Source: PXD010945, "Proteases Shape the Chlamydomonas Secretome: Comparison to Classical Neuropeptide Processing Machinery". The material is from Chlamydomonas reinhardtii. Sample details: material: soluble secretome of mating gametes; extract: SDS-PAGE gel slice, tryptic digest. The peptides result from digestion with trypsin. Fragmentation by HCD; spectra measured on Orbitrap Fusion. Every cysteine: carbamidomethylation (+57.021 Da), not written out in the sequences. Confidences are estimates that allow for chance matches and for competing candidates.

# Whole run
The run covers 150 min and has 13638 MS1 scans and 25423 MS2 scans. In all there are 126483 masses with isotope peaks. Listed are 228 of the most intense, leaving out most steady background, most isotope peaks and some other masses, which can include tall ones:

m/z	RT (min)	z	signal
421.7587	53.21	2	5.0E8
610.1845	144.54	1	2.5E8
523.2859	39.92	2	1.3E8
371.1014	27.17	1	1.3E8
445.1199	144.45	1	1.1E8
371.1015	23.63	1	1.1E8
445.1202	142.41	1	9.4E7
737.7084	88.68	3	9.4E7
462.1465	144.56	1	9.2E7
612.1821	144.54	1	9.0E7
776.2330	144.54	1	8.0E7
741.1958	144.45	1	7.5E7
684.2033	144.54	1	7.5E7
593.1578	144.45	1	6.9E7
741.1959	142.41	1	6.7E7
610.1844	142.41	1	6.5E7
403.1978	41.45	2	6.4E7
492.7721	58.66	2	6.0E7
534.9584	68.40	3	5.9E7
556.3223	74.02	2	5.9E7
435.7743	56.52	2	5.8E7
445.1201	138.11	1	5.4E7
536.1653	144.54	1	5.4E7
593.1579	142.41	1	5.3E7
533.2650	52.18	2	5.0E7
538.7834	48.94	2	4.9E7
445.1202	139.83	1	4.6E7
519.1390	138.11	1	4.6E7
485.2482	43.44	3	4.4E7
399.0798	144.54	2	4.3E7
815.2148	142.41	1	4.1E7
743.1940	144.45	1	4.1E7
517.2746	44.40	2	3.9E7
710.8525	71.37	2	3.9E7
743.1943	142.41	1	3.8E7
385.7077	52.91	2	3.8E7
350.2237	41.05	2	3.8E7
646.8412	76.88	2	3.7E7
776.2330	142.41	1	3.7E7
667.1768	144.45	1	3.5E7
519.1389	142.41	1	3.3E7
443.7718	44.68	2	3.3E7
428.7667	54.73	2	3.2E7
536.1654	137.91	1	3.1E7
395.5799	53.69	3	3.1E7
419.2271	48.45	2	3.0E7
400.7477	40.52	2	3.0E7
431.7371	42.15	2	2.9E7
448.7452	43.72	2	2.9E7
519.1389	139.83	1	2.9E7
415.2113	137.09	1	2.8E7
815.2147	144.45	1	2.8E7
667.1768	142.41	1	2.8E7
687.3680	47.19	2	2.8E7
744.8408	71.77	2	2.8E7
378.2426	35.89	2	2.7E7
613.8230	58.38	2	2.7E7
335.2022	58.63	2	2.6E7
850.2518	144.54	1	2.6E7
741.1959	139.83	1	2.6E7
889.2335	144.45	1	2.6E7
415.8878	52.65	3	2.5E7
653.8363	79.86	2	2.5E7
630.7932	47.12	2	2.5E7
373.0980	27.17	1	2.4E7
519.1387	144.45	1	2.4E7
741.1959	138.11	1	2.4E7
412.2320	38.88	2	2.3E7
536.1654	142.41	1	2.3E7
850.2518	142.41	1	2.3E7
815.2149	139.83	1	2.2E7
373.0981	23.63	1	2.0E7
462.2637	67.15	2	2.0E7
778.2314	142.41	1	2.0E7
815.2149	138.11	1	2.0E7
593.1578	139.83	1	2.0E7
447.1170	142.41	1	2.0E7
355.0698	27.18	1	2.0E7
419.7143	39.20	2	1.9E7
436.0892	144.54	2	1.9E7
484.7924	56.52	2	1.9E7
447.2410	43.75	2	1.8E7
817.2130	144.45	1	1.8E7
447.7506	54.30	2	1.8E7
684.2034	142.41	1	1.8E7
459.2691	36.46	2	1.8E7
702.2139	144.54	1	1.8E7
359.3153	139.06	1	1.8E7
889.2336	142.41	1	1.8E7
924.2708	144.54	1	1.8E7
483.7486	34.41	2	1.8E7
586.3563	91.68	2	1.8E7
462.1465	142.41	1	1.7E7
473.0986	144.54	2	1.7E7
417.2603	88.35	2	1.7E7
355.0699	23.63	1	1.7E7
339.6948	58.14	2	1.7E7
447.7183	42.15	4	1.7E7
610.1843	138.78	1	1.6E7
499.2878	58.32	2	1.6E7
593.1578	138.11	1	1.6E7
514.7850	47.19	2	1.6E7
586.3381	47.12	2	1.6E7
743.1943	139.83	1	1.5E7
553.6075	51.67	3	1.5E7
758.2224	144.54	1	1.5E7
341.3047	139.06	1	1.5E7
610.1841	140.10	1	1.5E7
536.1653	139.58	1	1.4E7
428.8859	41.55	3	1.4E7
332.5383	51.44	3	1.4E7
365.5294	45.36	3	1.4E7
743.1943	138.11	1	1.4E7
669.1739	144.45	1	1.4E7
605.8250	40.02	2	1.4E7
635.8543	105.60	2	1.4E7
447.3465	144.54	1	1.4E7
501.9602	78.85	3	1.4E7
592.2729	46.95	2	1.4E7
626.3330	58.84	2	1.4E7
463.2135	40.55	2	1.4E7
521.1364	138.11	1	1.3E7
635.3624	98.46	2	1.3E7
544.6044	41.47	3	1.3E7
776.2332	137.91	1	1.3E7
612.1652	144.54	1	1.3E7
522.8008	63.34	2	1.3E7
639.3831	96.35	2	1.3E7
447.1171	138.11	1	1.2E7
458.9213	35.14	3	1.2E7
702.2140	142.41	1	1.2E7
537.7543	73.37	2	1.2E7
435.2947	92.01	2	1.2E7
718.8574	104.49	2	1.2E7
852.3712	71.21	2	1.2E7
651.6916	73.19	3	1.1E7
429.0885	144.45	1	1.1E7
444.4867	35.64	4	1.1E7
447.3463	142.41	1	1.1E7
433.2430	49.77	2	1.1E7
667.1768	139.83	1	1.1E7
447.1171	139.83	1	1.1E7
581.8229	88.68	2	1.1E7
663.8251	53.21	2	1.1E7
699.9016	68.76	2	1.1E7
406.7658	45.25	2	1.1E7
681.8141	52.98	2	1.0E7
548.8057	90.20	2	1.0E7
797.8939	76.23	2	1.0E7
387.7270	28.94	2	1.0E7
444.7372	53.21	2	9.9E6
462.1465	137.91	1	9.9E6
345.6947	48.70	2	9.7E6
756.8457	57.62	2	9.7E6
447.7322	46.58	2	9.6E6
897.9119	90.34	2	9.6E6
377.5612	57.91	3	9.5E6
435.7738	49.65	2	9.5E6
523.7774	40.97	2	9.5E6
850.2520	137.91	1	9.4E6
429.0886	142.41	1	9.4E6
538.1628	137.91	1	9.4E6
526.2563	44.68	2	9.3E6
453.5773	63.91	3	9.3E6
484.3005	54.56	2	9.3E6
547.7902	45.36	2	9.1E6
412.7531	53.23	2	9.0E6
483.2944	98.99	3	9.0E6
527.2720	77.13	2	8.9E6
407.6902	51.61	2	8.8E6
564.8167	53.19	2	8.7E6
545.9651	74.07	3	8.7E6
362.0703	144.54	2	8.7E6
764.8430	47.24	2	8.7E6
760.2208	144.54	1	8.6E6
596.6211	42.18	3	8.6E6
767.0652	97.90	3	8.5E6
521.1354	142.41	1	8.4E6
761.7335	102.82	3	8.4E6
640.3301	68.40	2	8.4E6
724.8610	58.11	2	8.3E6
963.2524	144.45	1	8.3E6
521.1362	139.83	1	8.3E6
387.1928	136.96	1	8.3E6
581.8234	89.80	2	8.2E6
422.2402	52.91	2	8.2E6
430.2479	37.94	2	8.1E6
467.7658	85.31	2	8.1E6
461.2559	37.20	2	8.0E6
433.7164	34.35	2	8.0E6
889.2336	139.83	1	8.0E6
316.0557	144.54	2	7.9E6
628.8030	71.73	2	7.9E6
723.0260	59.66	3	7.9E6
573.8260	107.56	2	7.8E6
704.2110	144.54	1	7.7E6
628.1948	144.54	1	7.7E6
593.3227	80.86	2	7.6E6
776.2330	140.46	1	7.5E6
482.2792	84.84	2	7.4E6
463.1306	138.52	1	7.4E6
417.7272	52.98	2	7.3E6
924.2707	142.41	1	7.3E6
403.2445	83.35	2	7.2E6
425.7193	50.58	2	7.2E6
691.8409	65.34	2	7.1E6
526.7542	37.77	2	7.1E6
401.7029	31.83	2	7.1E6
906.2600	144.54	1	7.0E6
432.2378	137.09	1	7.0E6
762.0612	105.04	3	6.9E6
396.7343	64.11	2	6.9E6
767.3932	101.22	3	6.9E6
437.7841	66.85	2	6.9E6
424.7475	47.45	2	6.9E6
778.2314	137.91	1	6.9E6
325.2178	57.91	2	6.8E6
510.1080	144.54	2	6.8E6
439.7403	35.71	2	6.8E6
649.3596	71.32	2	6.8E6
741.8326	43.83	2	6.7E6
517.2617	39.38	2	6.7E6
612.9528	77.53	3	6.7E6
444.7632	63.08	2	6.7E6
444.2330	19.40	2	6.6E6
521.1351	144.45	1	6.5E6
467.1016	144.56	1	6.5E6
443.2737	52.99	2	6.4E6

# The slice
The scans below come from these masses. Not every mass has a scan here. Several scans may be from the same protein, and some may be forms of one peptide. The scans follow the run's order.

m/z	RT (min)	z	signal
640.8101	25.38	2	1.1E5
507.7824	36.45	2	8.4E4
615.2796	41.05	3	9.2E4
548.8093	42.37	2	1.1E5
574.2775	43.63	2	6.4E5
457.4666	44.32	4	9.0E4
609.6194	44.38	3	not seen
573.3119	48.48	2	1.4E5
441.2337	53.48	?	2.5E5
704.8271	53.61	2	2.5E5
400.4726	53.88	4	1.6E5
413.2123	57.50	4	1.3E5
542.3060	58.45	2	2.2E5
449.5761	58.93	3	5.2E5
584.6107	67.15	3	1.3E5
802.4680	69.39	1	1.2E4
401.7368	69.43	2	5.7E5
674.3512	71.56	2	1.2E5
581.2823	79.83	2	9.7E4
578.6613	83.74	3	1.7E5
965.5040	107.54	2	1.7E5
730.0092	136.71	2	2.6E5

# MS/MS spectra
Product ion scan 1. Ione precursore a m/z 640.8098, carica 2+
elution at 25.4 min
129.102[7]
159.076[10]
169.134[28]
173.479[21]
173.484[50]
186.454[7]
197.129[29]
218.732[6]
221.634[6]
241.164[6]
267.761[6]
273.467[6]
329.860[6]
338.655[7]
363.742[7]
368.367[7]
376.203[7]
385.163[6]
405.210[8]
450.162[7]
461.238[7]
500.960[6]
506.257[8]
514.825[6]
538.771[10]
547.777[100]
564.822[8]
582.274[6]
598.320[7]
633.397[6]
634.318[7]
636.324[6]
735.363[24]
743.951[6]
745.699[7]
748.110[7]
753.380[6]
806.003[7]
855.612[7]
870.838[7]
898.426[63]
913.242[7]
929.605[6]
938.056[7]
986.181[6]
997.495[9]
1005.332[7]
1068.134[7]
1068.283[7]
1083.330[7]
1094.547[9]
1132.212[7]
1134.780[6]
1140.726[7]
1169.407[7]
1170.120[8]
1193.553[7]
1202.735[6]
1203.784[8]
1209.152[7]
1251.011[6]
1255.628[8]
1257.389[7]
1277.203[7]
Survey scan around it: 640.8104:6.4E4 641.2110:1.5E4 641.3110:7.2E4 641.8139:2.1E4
Fragment ions:
129.102  y(1)-H2O
159.076  a(2)
405.210  y(4)
461.238  internal-PVYT
506.257  y(5)
538.771  y(10)-H2O(2+)
547.777  y(10)(2+)
634.318  y(6)
735.363  y(7)
898.426  y(8)
997.495  y(9)
1094.547  y(10)
Top hit: GEPVYTQTGSNK
Probability: 99%

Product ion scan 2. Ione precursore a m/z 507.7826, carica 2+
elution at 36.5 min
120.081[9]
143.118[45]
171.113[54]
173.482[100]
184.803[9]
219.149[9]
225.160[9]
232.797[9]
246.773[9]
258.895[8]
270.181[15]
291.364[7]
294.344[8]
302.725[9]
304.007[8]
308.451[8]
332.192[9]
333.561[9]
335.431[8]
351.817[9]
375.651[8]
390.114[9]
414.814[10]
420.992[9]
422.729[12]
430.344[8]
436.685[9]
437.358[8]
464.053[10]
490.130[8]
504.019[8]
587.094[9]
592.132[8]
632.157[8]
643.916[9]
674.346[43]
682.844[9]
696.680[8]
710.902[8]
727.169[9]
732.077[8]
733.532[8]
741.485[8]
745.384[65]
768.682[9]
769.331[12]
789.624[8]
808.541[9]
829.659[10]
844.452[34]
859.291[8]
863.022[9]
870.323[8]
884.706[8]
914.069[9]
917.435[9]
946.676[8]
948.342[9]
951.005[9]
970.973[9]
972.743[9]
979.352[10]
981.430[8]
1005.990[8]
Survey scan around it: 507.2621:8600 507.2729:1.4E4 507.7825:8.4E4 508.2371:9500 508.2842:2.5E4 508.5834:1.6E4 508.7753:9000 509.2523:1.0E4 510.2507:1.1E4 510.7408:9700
Fragment ions:
143.118  a(2)
171.113  b(2)
270.181  b(3)
422.729  y(8)(2+)
745.384  y(7)
844.452  y(8)
Top hit: GLVLPSESGR
Probability: 60%

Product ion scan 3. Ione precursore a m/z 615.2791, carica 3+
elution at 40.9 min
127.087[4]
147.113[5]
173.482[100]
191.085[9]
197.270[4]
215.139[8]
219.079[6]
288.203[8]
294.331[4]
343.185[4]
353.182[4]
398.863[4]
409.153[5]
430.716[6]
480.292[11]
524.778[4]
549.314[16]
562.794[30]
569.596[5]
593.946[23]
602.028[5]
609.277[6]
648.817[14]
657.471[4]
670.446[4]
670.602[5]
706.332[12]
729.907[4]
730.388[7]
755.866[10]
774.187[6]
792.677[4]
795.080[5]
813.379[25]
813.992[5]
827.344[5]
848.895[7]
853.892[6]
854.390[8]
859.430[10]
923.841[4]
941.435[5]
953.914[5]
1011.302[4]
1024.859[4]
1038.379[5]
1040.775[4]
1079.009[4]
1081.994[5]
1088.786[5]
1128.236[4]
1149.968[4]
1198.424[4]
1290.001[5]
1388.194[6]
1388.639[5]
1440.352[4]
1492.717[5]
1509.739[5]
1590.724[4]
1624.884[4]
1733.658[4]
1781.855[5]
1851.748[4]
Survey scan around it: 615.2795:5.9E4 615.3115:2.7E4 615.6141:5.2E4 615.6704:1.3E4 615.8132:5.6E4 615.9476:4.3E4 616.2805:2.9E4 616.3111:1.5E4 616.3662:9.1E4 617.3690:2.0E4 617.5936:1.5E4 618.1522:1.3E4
Fragment ions:
191.085  a(2)
219.079  b(2)
288.203  y(2)
343.185  y(5)-NH3(2+)
562.794  y(9)(2+)
593.946  precursor-CH4SO(3+)
609.277  precursor-H2O(3+)
648.817  y(11)(2+)
706.332  y(12)(2+)
755.866  y(13)(2+)
813.379  y(14)(2+)
848.895  y(15)(2+)
1492.717  y(13)-H2O
Top hit: M(ox)ADVDGN(deam)GHIDREELR
Probability: 90%

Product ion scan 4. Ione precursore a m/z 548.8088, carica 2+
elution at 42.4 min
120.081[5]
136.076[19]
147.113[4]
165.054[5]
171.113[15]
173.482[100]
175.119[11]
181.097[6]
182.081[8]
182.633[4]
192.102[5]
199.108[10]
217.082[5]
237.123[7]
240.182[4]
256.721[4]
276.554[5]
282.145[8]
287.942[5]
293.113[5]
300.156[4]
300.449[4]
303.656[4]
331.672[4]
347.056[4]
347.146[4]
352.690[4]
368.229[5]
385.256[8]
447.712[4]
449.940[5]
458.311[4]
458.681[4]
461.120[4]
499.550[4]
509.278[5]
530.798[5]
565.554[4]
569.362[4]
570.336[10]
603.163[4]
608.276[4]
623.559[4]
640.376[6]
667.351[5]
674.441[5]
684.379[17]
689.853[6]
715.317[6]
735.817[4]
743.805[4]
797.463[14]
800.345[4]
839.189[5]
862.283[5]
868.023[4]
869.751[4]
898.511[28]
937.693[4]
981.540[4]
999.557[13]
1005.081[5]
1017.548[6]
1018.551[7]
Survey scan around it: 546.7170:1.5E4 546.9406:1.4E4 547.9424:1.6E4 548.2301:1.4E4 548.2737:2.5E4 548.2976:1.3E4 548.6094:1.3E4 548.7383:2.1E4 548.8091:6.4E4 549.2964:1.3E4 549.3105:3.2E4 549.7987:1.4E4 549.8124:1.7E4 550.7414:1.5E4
Fragment ions:
171.113  a(2)
175.119  y(1)
181.097  b(2)-H2O
199.108  b(2)
282.145  b(3)-H2O
300.156  b(3)
368.229  y(3)-NH3
385.256  y(3)
570.336  y(5)
667.351  y(6)-NH3
684.379  y(6)
797.463  y(7)
898.511  y(8)
981.540  y(9)-H2O
999.557  y(9)
Top hit: PTTLNGQPLR
Probability: 99%

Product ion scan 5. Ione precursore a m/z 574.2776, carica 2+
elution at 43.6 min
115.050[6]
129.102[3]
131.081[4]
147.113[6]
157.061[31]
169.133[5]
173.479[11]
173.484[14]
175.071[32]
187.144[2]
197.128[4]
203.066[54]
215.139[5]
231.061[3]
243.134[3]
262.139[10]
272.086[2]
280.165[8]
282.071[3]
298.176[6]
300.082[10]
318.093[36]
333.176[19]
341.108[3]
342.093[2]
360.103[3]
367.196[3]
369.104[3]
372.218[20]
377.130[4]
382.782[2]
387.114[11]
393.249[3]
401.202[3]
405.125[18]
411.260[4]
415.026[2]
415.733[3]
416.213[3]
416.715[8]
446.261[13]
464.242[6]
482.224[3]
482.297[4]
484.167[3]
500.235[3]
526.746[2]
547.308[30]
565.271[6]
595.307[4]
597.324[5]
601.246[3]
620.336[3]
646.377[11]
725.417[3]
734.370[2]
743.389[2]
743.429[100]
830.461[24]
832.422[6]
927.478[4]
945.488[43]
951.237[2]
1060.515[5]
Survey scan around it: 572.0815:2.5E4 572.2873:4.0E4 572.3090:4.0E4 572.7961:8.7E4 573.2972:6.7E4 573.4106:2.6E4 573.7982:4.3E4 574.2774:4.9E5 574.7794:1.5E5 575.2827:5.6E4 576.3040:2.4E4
Fragment ions:
129.102  y(1)-H2O
147.113  y(1)
169.133  internal-PV-CO
175.071  a(2)
187.144  internal-TI-CO
197.128  internal-PV
203.066  b(2)
215.139  internal-TI
231.061  internal-DD
262.139  y(2)
280.165  internal-PVT-H2O
298.176  internal-PVT
300.082  b(3)-H2O
318.093  b(3)
333.176  y(3)
372.218  y(7)(2+)
377.130  a(4)
387.114  b(4)-H2O
401.202  internal-TIAD
405.125  b(4)
411.260  internal-PVTI
415.733  y(8)(2+)
446.261  y(4)
464.242  y(9)-H2O(2+)
482.297  internal-PVTIA
484.167  b(5)-H2O
547.308  y(5)
565.271  precursor-H2O(2+)
597.324  internal-PVTIAD
601.246  b(6)
646.377  y(6)
725.417  y(7)-H2O
743.429  y(7)
830.461  y(8)
927.478  y(9)-H2O
945.488  y(9)
1060.515  y(10)
Top hit: SDDSPVTIADK
Probability: 99%

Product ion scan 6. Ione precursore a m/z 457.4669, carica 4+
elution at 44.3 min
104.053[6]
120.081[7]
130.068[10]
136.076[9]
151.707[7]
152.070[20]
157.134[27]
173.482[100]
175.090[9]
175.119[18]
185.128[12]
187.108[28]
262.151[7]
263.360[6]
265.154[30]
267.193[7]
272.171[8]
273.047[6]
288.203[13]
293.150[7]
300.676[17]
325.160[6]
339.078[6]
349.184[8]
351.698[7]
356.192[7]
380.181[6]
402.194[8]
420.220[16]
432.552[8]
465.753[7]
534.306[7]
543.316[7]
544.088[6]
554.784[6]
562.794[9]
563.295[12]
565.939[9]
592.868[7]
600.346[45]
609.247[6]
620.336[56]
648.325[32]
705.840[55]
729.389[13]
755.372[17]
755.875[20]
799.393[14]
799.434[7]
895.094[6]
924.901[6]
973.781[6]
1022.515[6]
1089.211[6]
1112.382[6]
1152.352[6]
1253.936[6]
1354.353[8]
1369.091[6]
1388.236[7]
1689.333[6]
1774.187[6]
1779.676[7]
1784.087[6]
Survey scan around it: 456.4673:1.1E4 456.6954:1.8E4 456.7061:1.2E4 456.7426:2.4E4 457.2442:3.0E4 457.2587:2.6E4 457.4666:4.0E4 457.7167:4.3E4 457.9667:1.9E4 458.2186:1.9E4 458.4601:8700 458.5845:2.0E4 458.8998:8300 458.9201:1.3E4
Fragment ions:
104.053  imm. M
175.090  a(2)
175.119  y(1)
288.203  y(2)
351.698  y(5)(2+)
432.552  y(11)(3+)
465.753  y(7)(2+)
562.794  y(9)(2+)
563.295  y(9)(2+) M+1
565.939  y(15)(3+)
648.325  y(11)(2+)
705.840  y(12)(2+)
755.372  y(13)(2+)
755.875  y(13)(2+) M+1
Top hit: MADVDGNGHIDREELR
Probability: 99%

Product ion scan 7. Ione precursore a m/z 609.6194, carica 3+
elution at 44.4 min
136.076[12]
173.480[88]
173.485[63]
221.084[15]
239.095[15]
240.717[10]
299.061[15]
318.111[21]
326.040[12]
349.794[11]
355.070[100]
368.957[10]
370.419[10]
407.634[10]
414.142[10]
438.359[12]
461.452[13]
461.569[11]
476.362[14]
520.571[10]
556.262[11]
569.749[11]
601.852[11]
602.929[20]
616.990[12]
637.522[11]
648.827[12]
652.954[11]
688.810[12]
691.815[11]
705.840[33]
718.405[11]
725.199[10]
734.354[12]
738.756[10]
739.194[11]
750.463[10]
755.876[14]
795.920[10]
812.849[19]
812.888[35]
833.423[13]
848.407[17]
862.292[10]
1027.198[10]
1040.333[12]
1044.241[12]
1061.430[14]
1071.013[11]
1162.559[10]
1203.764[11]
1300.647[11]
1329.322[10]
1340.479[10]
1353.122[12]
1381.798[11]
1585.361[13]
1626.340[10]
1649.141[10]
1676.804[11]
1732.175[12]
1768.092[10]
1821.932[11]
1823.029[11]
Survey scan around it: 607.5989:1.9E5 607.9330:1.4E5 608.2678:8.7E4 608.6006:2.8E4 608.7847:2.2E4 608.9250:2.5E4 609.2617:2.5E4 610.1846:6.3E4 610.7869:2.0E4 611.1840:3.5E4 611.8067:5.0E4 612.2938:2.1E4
Fragment ions:
318.111  b(3)
705.840  y(12)(2+)
812.888  y(14)(2+)
848.407  y(15)(2+)
Top hit: MADVDGNGHIDREELR
Probability: 90%

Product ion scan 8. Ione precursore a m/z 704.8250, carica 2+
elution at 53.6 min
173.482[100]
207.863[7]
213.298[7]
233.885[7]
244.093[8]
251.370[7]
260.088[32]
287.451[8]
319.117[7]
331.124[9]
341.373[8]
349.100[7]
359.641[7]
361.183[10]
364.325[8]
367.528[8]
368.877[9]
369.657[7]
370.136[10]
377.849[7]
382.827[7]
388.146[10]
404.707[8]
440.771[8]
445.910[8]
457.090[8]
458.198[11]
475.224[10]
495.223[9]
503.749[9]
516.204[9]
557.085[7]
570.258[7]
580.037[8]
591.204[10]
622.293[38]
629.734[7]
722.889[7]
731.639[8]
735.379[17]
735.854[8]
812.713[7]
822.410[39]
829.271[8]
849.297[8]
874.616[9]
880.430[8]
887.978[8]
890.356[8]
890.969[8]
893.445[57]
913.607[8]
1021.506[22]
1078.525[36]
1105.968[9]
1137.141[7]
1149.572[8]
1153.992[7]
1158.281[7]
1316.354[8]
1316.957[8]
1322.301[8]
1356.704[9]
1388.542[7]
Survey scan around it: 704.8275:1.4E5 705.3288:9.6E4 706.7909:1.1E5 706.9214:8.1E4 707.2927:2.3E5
Fragment ions:
244.093  internal-GDA
260.088  b(3)
331.124  b(4)
361.183  y(3)
370.136  b(5)-H2O
388.146  b(5)
458.198  y(4)-NH3
475.224  y(4)
516.204  b(6)
622.293  y(5)
735.379  y(6)
822.410  y(7)
893.445  y(8)
1021.506  y(9)
1078.525  y(10)
1149.572  y(11)
Top hit: SGDAGQASLFNGER
Probability: 99%

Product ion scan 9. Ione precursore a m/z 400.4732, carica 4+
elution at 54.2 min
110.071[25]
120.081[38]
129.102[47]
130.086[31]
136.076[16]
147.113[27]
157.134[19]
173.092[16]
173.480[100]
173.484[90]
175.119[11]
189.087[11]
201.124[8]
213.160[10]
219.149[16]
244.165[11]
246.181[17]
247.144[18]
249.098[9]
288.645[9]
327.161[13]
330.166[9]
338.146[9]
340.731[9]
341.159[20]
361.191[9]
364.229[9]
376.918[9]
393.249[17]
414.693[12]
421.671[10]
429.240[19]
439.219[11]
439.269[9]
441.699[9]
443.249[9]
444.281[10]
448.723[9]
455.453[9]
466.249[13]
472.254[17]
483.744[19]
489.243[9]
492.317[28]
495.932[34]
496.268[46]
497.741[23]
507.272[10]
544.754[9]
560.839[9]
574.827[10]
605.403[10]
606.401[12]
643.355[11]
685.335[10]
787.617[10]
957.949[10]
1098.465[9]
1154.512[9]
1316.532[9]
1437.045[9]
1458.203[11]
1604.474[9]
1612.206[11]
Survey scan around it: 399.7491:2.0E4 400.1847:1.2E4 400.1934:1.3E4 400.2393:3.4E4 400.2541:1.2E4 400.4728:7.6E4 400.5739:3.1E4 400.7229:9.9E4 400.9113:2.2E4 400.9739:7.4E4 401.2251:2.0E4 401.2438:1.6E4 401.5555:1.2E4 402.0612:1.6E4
Fragment ions:
110.071  imm. H
120.081  imm. F
129.102  y(1)-H2O
130.086  y(1)-NH3
136.076  imm. Y
147.113  y(1)
157.134  a(2)
246.181  y(2)
338.146  internal-AEH
393.249  y(3)
472.254  y(11)(3+)
492.317  y(4)
495.932  y(12)(3+)
496.268  y(12)(3+) M+1
497.741  b(8)(2+)
574.827  y(9)(2+)
605.403  y(5)
643.355  y(10)(2+)
Top hit: LAEHYKDHIVFVK
Probability: 99%

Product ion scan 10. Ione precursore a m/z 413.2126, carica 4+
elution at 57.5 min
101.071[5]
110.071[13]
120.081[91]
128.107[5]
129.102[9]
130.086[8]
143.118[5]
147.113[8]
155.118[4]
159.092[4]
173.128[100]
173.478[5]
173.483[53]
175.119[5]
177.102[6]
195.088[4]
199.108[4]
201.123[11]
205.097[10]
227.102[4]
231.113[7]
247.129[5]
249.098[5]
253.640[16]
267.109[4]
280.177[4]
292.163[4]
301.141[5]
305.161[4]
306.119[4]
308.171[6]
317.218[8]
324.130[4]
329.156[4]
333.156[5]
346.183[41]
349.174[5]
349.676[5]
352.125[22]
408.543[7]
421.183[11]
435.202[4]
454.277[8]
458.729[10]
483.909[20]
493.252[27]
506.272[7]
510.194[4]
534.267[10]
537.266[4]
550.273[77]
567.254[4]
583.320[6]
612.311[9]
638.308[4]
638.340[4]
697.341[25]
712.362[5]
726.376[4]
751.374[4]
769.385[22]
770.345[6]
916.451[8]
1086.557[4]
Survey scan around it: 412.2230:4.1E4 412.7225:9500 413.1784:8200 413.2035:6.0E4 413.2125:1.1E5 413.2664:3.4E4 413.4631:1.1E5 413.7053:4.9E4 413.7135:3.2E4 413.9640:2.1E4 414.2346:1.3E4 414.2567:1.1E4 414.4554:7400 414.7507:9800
Fragment ions:
110.071  imm. H
120.081  imm. F
129.102  y(1)-H2O
130.086  y(1)-NH3
147.113  y(1)
173.128  a(2)
177.102  internal-FG-CO
195.088  internal-HG
199.108  internal-PE-CO
201.123  b(2)
205.097  internal-FG
227.102  internal-PE
249.098  internal-EH-H2O
267.109  internal-EH
292.163  y(5)(2+)
306.119  internal-EHG-H2O
308.171  internal-HGI
317.218  y(3)
324.130  internal-EHG
408.543  y(11)(3+)
421.183  internal-PEHG
454.277  y(4)
458.729  y(8)(2+)
483.909  y(13)(3+)
506.272  y(9)-H2O(2+)
534.267  internal-PEHGI
583.320  y(5)
612.311  y(11)(2+)
712.362  y(6)
751.374  y(7)-H2O
769.385  y(7)
916.451  y(8)
1086.557  y(10)
Top hit: TVPEHGIFGEEHGLK
Probability: 99%
Likely co-fragmented peptide: GAFGFGGGR, charge 2, m/z 413.20; its peaks: y(1) 175.119, b(4) 333.156, y(4) 346.183, y(5) 493.252, y(6) 550.273, y(7) 697.341

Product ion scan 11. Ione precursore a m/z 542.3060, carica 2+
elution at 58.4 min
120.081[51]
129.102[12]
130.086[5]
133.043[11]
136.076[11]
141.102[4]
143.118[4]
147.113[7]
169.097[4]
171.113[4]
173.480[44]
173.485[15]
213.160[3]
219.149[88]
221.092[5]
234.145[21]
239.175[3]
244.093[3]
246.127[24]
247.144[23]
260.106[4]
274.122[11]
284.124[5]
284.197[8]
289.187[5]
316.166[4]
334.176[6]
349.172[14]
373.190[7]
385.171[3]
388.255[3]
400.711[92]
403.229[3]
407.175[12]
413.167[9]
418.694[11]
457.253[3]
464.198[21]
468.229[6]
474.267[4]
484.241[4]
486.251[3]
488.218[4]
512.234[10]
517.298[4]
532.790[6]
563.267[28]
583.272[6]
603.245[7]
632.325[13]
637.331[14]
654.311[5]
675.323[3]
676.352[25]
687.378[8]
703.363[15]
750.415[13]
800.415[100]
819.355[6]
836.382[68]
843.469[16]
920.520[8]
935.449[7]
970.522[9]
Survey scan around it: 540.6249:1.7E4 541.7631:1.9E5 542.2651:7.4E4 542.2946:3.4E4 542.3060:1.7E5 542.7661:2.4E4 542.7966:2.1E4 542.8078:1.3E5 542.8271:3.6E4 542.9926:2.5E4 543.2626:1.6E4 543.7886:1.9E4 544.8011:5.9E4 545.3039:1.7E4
Fragment ions:
129.102  y(1)-H2O
130.086  y(1)-NH3
143.118  a(2)
147.113  y(1)
171.113  b(2)
284.124  internal-PAD
284.197  b(3)
289.187  y(3)
388.255  y(4)
400.711  y(8)(2+)
413.167  internal-PADE
457.253  y(9)(2+)
512.234  internal-PADEV
517.298  y(5)
583.272  internal-PADEVA
632.325  y(6)
703.363  y(7)
800.415  y(8)
970.522  y(10)
Top hit: LGIPADEVAAK
Probability: 99%
Likely co-fragmented peptide: FVCIVDDSK, charge 2, m/z 541.76; its peaks: y(2) 234.145, b(2) 247.144, y(3) 349.172, b(3) 407.175, y(4) 464.198, y(5) 563.267, y(6) 676.352, y(7) 836.382, y(8) 935.449

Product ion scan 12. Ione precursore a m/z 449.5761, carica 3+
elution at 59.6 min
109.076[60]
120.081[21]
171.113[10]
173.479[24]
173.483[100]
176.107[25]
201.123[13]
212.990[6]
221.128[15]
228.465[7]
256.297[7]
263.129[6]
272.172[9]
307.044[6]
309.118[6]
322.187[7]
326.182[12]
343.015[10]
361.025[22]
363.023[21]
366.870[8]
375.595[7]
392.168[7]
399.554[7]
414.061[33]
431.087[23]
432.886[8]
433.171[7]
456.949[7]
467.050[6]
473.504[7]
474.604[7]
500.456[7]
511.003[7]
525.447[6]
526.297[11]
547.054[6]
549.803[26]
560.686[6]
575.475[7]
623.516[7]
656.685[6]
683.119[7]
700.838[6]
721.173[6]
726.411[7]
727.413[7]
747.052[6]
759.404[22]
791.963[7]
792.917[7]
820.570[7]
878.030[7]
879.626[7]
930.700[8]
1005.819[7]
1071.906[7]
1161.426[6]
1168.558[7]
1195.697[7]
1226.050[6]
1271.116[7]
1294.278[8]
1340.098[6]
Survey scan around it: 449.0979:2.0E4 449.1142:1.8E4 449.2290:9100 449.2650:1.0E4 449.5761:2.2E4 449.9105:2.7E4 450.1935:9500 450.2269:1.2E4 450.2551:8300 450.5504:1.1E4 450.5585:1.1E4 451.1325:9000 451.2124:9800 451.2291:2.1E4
Fragment ions:
120.081  imm. F
171.113  b(2)
759.404  y(7)
Top hit: AVQAAFMLGDPVK
Probability: 30%
Other possibilities: FTPNKPLECLK (10%)
More than one sequence is compatible with the scan.

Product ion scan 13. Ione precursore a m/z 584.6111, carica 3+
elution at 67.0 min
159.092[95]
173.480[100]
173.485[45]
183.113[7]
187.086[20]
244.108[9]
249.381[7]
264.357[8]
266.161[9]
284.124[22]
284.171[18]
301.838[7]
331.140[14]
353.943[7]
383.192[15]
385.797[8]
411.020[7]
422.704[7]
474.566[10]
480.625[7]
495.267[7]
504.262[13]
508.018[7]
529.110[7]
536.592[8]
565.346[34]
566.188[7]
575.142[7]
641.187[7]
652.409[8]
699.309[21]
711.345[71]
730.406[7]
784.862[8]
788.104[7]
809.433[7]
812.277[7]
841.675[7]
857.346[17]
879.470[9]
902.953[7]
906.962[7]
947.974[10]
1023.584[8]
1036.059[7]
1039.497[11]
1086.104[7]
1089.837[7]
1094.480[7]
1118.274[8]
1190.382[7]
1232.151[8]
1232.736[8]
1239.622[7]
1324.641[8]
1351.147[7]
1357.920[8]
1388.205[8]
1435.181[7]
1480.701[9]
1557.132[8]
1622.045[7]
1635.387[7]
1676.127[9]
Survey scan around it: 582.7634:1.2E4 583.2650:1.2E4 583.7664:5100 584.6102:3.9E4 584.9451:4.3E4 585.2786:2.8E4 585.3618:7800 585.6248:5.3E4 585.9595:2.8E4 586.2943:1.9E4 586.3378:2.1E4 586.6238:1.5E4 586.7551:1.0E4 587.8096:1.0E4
Fragment ions:
159.092  imm. W
266.161  y(2)-H2O
284.124  internal-PGE
284.171  y(2)
331.140  b(3)
383.192  internal-PGEV
474.566  y(14)(3+)
536.592  y(15)(3+)
565.346  y(5)
711.345  y(14)(2+)
879.470  y(9)
1039.497  y(10)
1324.641  y(13)
Top hit: SGWPGEVCAAGDPALHK
Probability: 90%

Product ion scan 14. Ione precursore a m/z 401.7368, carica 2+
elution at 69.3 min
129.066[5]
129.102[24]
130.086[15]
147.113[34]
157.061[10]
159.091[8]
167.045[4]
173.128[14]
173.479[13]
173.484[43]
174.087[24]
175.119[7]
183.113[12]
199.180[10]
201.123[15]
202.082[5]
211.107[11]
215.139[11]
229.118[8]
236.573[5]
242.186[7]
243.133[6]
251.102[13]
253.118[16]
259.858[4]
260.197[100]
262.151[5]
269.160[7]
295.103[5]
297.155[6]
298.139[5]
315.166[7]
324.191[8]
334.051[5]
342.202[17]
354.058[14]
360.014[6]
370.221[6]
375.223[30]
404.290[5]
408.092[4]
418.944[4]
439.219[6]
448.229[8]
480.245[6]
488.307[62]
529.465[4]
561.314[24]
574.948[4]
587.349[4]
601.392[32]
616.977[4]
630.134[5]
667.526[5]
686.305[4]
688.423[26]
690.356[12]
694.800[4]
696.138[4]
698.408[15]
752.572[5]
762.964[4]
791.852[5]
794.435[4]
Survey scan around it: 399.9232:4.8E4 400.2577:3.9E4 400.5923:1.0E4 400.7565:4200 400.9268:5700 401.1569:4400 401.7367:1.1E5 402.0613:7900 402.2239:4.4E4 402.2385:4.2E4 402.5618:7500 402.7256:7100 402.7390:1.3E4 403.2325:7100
Fragment ions:
129.102  y(1)-H2O
130.086  y(1)-NH3
147.113  y(1)
173.128  internal-SL-CO
174.087  a(2)
183.113  internal-SL-H2O
201.123  internal-SL
202.082  b(2)
229.118  internal-LD
242.186  y(2)-H2O
260.197  y(2)
297.155  b(3)-H2O
298.139  b(3)-NH3
315.166  b(3)
342.202  internal-LLD
375.223  y(3)
488.307  y(4)
601.392  y(5)
688.423  y(6)
Top hit: NSLLDLK
Probability: 99%

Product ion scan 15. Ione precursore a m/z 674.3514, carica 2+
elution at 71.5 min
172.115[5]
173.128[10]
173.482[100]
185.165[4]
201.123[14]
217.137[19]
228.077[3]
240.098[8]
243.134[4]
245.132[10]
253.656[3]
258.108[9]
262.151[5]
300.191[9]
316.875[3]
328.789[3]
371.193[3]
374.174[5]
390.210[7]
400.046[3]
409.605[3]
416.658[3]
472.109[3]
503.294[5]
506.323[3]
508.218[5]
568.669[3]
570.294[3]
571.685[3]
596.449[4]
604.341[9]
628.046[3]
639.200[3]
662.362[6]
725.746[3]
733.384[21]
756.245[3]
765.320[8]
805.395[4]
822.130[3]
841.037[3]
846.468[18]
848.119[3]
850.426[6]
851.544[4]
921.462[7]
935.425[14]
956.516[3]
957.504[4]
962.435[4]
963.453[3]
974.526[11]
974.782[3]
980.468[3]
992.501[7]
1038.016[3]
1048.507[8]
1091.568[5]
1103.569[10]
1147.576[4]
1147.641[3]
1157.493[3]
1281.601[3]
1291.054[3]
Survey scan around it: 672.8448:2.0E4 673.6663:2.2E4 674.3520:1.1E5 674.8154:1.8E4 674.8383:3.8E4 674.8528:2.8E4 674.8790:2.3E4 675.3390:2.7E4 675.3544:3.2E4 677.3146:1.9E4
Fragment ions:
217.137  a(2)
245.132  b(2)
262.151  y(2)
371.193  internal-LEQ
374.174  b(3)
390.210  y(3)
503.294  y(4)
604.341  y(5)
733.384  y(6)
846.468  y(7)
956.516  y(8)-H2O
957.504  y(8)-NH3
974.526  y(8)
1103.569  y(9)
Top hit: MLEQLETIQSR
Probability: 99%

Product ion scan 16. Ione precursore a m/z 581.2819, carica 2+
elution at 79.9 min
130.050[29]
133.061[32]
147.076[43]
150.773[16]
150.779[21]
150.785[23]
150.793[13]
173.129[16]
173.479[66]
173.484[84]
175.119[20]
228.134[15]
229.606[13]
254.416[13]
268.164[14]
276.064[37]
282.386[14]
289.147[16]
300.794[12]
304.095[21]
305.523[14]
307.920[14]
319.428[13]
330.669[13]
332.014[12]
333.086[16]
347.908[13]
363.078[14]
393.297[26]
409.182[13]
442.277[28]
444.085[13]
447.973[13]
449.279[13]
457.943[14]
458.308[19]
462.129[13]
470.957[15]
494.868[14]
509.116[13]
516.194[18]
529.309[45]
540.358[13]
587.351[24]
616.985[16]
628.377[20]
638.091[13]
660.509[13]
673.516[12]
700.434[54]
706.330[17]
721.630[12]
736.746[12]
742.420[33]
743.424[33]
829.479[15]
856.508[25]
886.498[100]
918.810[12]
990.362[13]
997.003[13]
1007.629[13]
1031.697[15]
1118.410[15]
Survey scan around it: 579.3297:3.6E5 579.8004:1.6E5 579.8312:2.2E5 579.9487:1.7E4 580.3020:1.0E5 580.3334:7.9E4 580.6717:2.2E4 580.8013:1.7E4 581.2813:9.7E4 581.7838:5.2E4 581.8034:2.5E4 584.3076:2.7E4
Fragment ions:
175.119  y(1)
276.064  b(2)
333.086  b(3)
458.308  y(4)
462.129  b(4)
587.351  y(5)
700.434  y(6)
829.479  y(7)
886.498  y(8)
Top hit: DCGELEALVR
Probability: 99%

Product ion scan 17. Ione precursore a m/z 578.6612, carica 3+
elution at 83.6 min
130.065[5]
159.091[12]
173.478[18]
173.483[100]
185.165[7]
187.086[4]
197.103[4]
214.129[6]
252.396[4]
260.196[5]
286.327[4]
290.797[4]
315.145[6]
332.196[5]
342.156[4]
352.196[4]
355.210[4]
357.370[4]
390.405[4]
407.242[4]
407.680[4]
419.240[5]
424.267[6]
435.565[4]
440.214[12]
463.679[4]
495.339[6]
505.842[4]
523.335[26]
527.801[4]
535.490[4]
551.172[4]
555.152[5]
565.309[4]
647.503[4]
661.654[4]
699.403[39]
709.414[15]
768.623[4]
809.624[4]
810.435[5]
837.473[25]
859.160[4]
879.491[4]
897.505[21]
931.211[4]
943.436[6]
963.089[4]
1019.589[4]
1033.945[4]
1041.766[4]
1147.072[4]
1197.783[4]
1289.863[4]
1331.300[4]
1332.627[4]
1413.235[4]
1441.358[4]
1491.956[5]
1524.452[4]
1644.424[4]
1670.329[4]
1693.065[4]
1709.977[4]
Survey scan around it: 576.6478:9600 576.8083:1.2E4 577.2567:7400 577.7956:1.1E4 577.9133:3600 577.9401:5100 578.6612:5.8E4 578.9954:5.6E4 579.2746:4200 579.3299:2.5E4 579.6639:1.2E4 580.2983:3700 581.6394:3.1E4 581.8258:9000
Fragment ions:
159.091  imm. W
197.103  b(2)-NH3
214.129  b(2)
260.196  y(2)
355.210  b(6)(2+)
407.242  b(4)-NH3
419.240  b(7)(2+)
424.267  b(4)
440.214  internal-PGAVD
495.339  a(5)
523.335  b(5)
699.403  y(7)
709.414  b(6)
837.473  b(7)
879.491  y(9)-H2O
897.505  y(9)
Top hit: GRPLVWQPTPGAVDLK
Probability: 90%

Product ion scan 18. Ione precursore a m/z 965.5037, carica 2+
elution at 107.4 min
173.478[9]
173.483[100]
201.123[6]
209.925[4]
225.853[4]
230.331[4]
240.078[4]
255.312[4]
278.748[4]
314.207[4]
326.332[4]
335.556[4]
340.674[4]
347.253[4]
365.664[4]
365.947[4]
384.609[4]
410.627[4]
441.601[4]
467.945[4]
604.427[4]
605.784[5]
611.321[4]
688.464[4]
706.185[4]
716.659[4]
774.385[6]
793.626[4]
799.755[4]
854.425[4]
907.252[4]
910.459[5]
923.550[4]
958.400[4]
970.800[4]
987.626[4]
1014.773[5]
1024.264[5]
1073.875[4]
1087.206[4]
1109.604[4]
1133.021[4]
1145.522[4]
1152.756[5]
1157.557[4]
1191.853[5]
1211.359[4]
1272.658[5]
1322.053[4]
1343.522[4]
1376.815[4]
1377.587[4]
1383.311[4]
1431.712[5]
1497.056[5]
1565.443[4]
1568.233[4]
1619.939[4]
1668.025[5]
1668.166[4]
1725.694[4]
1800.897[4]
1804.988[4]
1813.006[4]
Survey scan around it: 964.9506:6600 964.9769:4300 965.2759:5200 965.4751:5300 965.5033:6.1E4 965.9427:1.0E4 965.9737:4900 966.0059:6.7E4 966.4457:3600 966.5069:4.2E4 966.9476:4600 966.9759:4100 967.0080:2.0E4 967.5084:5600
Fragment ions:
201.123  b(2)
314.207  b(3)
1109.604  b(11)
1272.658  b(12)
1431.712  y(14)
Top hit: SLIANPPVGM(ox)IYPSAEALA
Probability: 50%

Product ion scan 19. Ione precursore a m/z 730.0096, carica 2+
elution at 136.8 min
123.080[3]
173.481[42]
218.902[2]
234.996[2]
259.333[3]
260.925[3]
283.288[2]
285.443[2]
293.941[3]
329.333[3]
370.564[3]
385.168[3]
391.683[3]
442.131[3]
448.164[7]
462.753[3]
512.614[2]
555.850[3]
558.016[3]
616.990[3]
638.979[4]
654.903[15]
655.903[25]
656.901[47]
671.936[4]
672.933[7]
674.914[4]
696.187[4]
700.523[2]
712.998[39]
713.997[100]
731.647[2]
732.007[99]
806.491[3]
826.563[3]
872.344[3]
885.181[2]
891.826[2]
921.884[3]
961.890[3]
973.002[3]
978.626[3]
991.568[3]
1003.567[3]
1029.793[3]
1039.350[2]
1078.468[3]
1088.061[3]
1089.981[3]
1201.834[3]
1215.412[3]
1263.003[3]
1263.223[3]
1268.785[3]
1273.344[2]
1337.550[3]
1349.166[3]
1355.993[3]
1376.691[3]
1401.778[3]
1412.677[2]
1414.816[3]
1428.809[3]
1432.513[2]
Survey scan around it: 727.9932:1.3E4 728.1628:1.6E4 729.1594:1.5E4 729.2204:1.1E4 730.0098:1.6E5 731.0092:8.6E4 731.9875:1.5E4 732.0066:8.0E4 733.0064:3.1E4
Fragment ions: no assignments
Top hit: unassigned

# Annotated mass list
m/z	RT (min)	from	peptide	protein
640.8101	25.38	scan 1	GEPVYTQTGSNK	Calmodulin (A0A2K3DZB3)
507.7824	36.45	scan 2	GLVLPSESGR (uncertain)	SEC7 domain-containing protein (A0A2K3DK25), if the peptide is right
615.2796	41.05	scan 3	M(ox)ADVDGN(deam)GHIDREELR	Calmodulin (A0A2K3DZB3)
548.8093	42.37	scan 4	PTTLNGQPLR	histidinol-phosphatase (A8J6J4)
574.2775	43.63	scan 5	SDDSPVTIADK	histidinol-phosphatase (A8J6J4)
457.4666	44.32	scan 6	MADVDGNGHIDREELR	Calmodulin (A0A2K3DZB3)
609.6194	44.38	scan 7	MADVDGNGHIDREELR	Calmodulin (A0A2K3DZB3)
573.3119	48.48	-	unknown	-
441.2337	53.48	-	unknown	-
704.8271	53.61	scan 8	SGDAGQASLFNGER	Corrinoid adenosyltransferase MMAB (A0A2K3E513)
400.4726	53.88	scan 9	LAEHYKDHIVFVK	Calmodulin (A0A2K3DZB3)
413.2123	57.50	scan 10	TVPEHGIFGEEHGLK	histidinol-phosphatase (A8J6J4)
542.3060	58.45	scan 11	LGIPADEVAAK	Pyrimidine 5-nucleotidase (A8J5M0)
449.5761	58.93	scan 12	AVQAAFMLGDPVK (only a guess)	SEC7 domain-containing protein (A0A2K3DK25), if the peptide is right
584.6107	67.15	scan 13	SGWPGEVCAAGDPALHK	histidinol-phosphatase (A8J6J4)
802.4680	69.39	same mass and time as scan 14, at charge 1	NSLLDLK	Calmodulin (A0A2K3DZB3)
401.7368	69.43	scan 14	NSLLDLK	Calmodulin (A0A2K3DZB3)
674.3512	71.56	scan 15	MLEQLETIQSR	Corrinoid adenosyltransferase MMAB (A0A2K3E513)
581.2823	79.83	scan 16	DCGELEALVR	DJ-1/PfpI domain-containing protein (A0A2K3E8F4)
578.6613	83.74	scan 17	GRPLVWQPTPGAVDLK	histidinol-phosphatase (A8J6J4)
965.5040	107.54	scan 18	SLIANPPVGM(ox)IYPSAEALA (only a guess)	Calmodulin (A0A2K3DZB3), if the peptide is right
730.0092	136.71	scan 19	unknown	-

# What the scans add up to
- Scans 1, 3, 6, 7, 9 and 14: 4 peptides of Calmodulin (CHLRE_03g202950v5, A0A2K3DZB3). These scans cover residues 60-75, 198-204, 274-286 and 317-328 of its 357 residues. Scan 18 may belong here too.
- Scans 4, 5, 10, 13 and 17: 5 peptides of histidinol-phosphatase (CHLRE_17g723550v5, A8J6J4). These scans cover residues 73-83, 96-110, 172-181 and 268-300 of its 310 residues.
- Scans 8 and 15: 2 peptides of Corrinoid adenosyltransferase MMAB (CHLRE_01g005850v5, A0A2K3E513). These scans cover residues 7-20 and 53-63 of its 187 residues.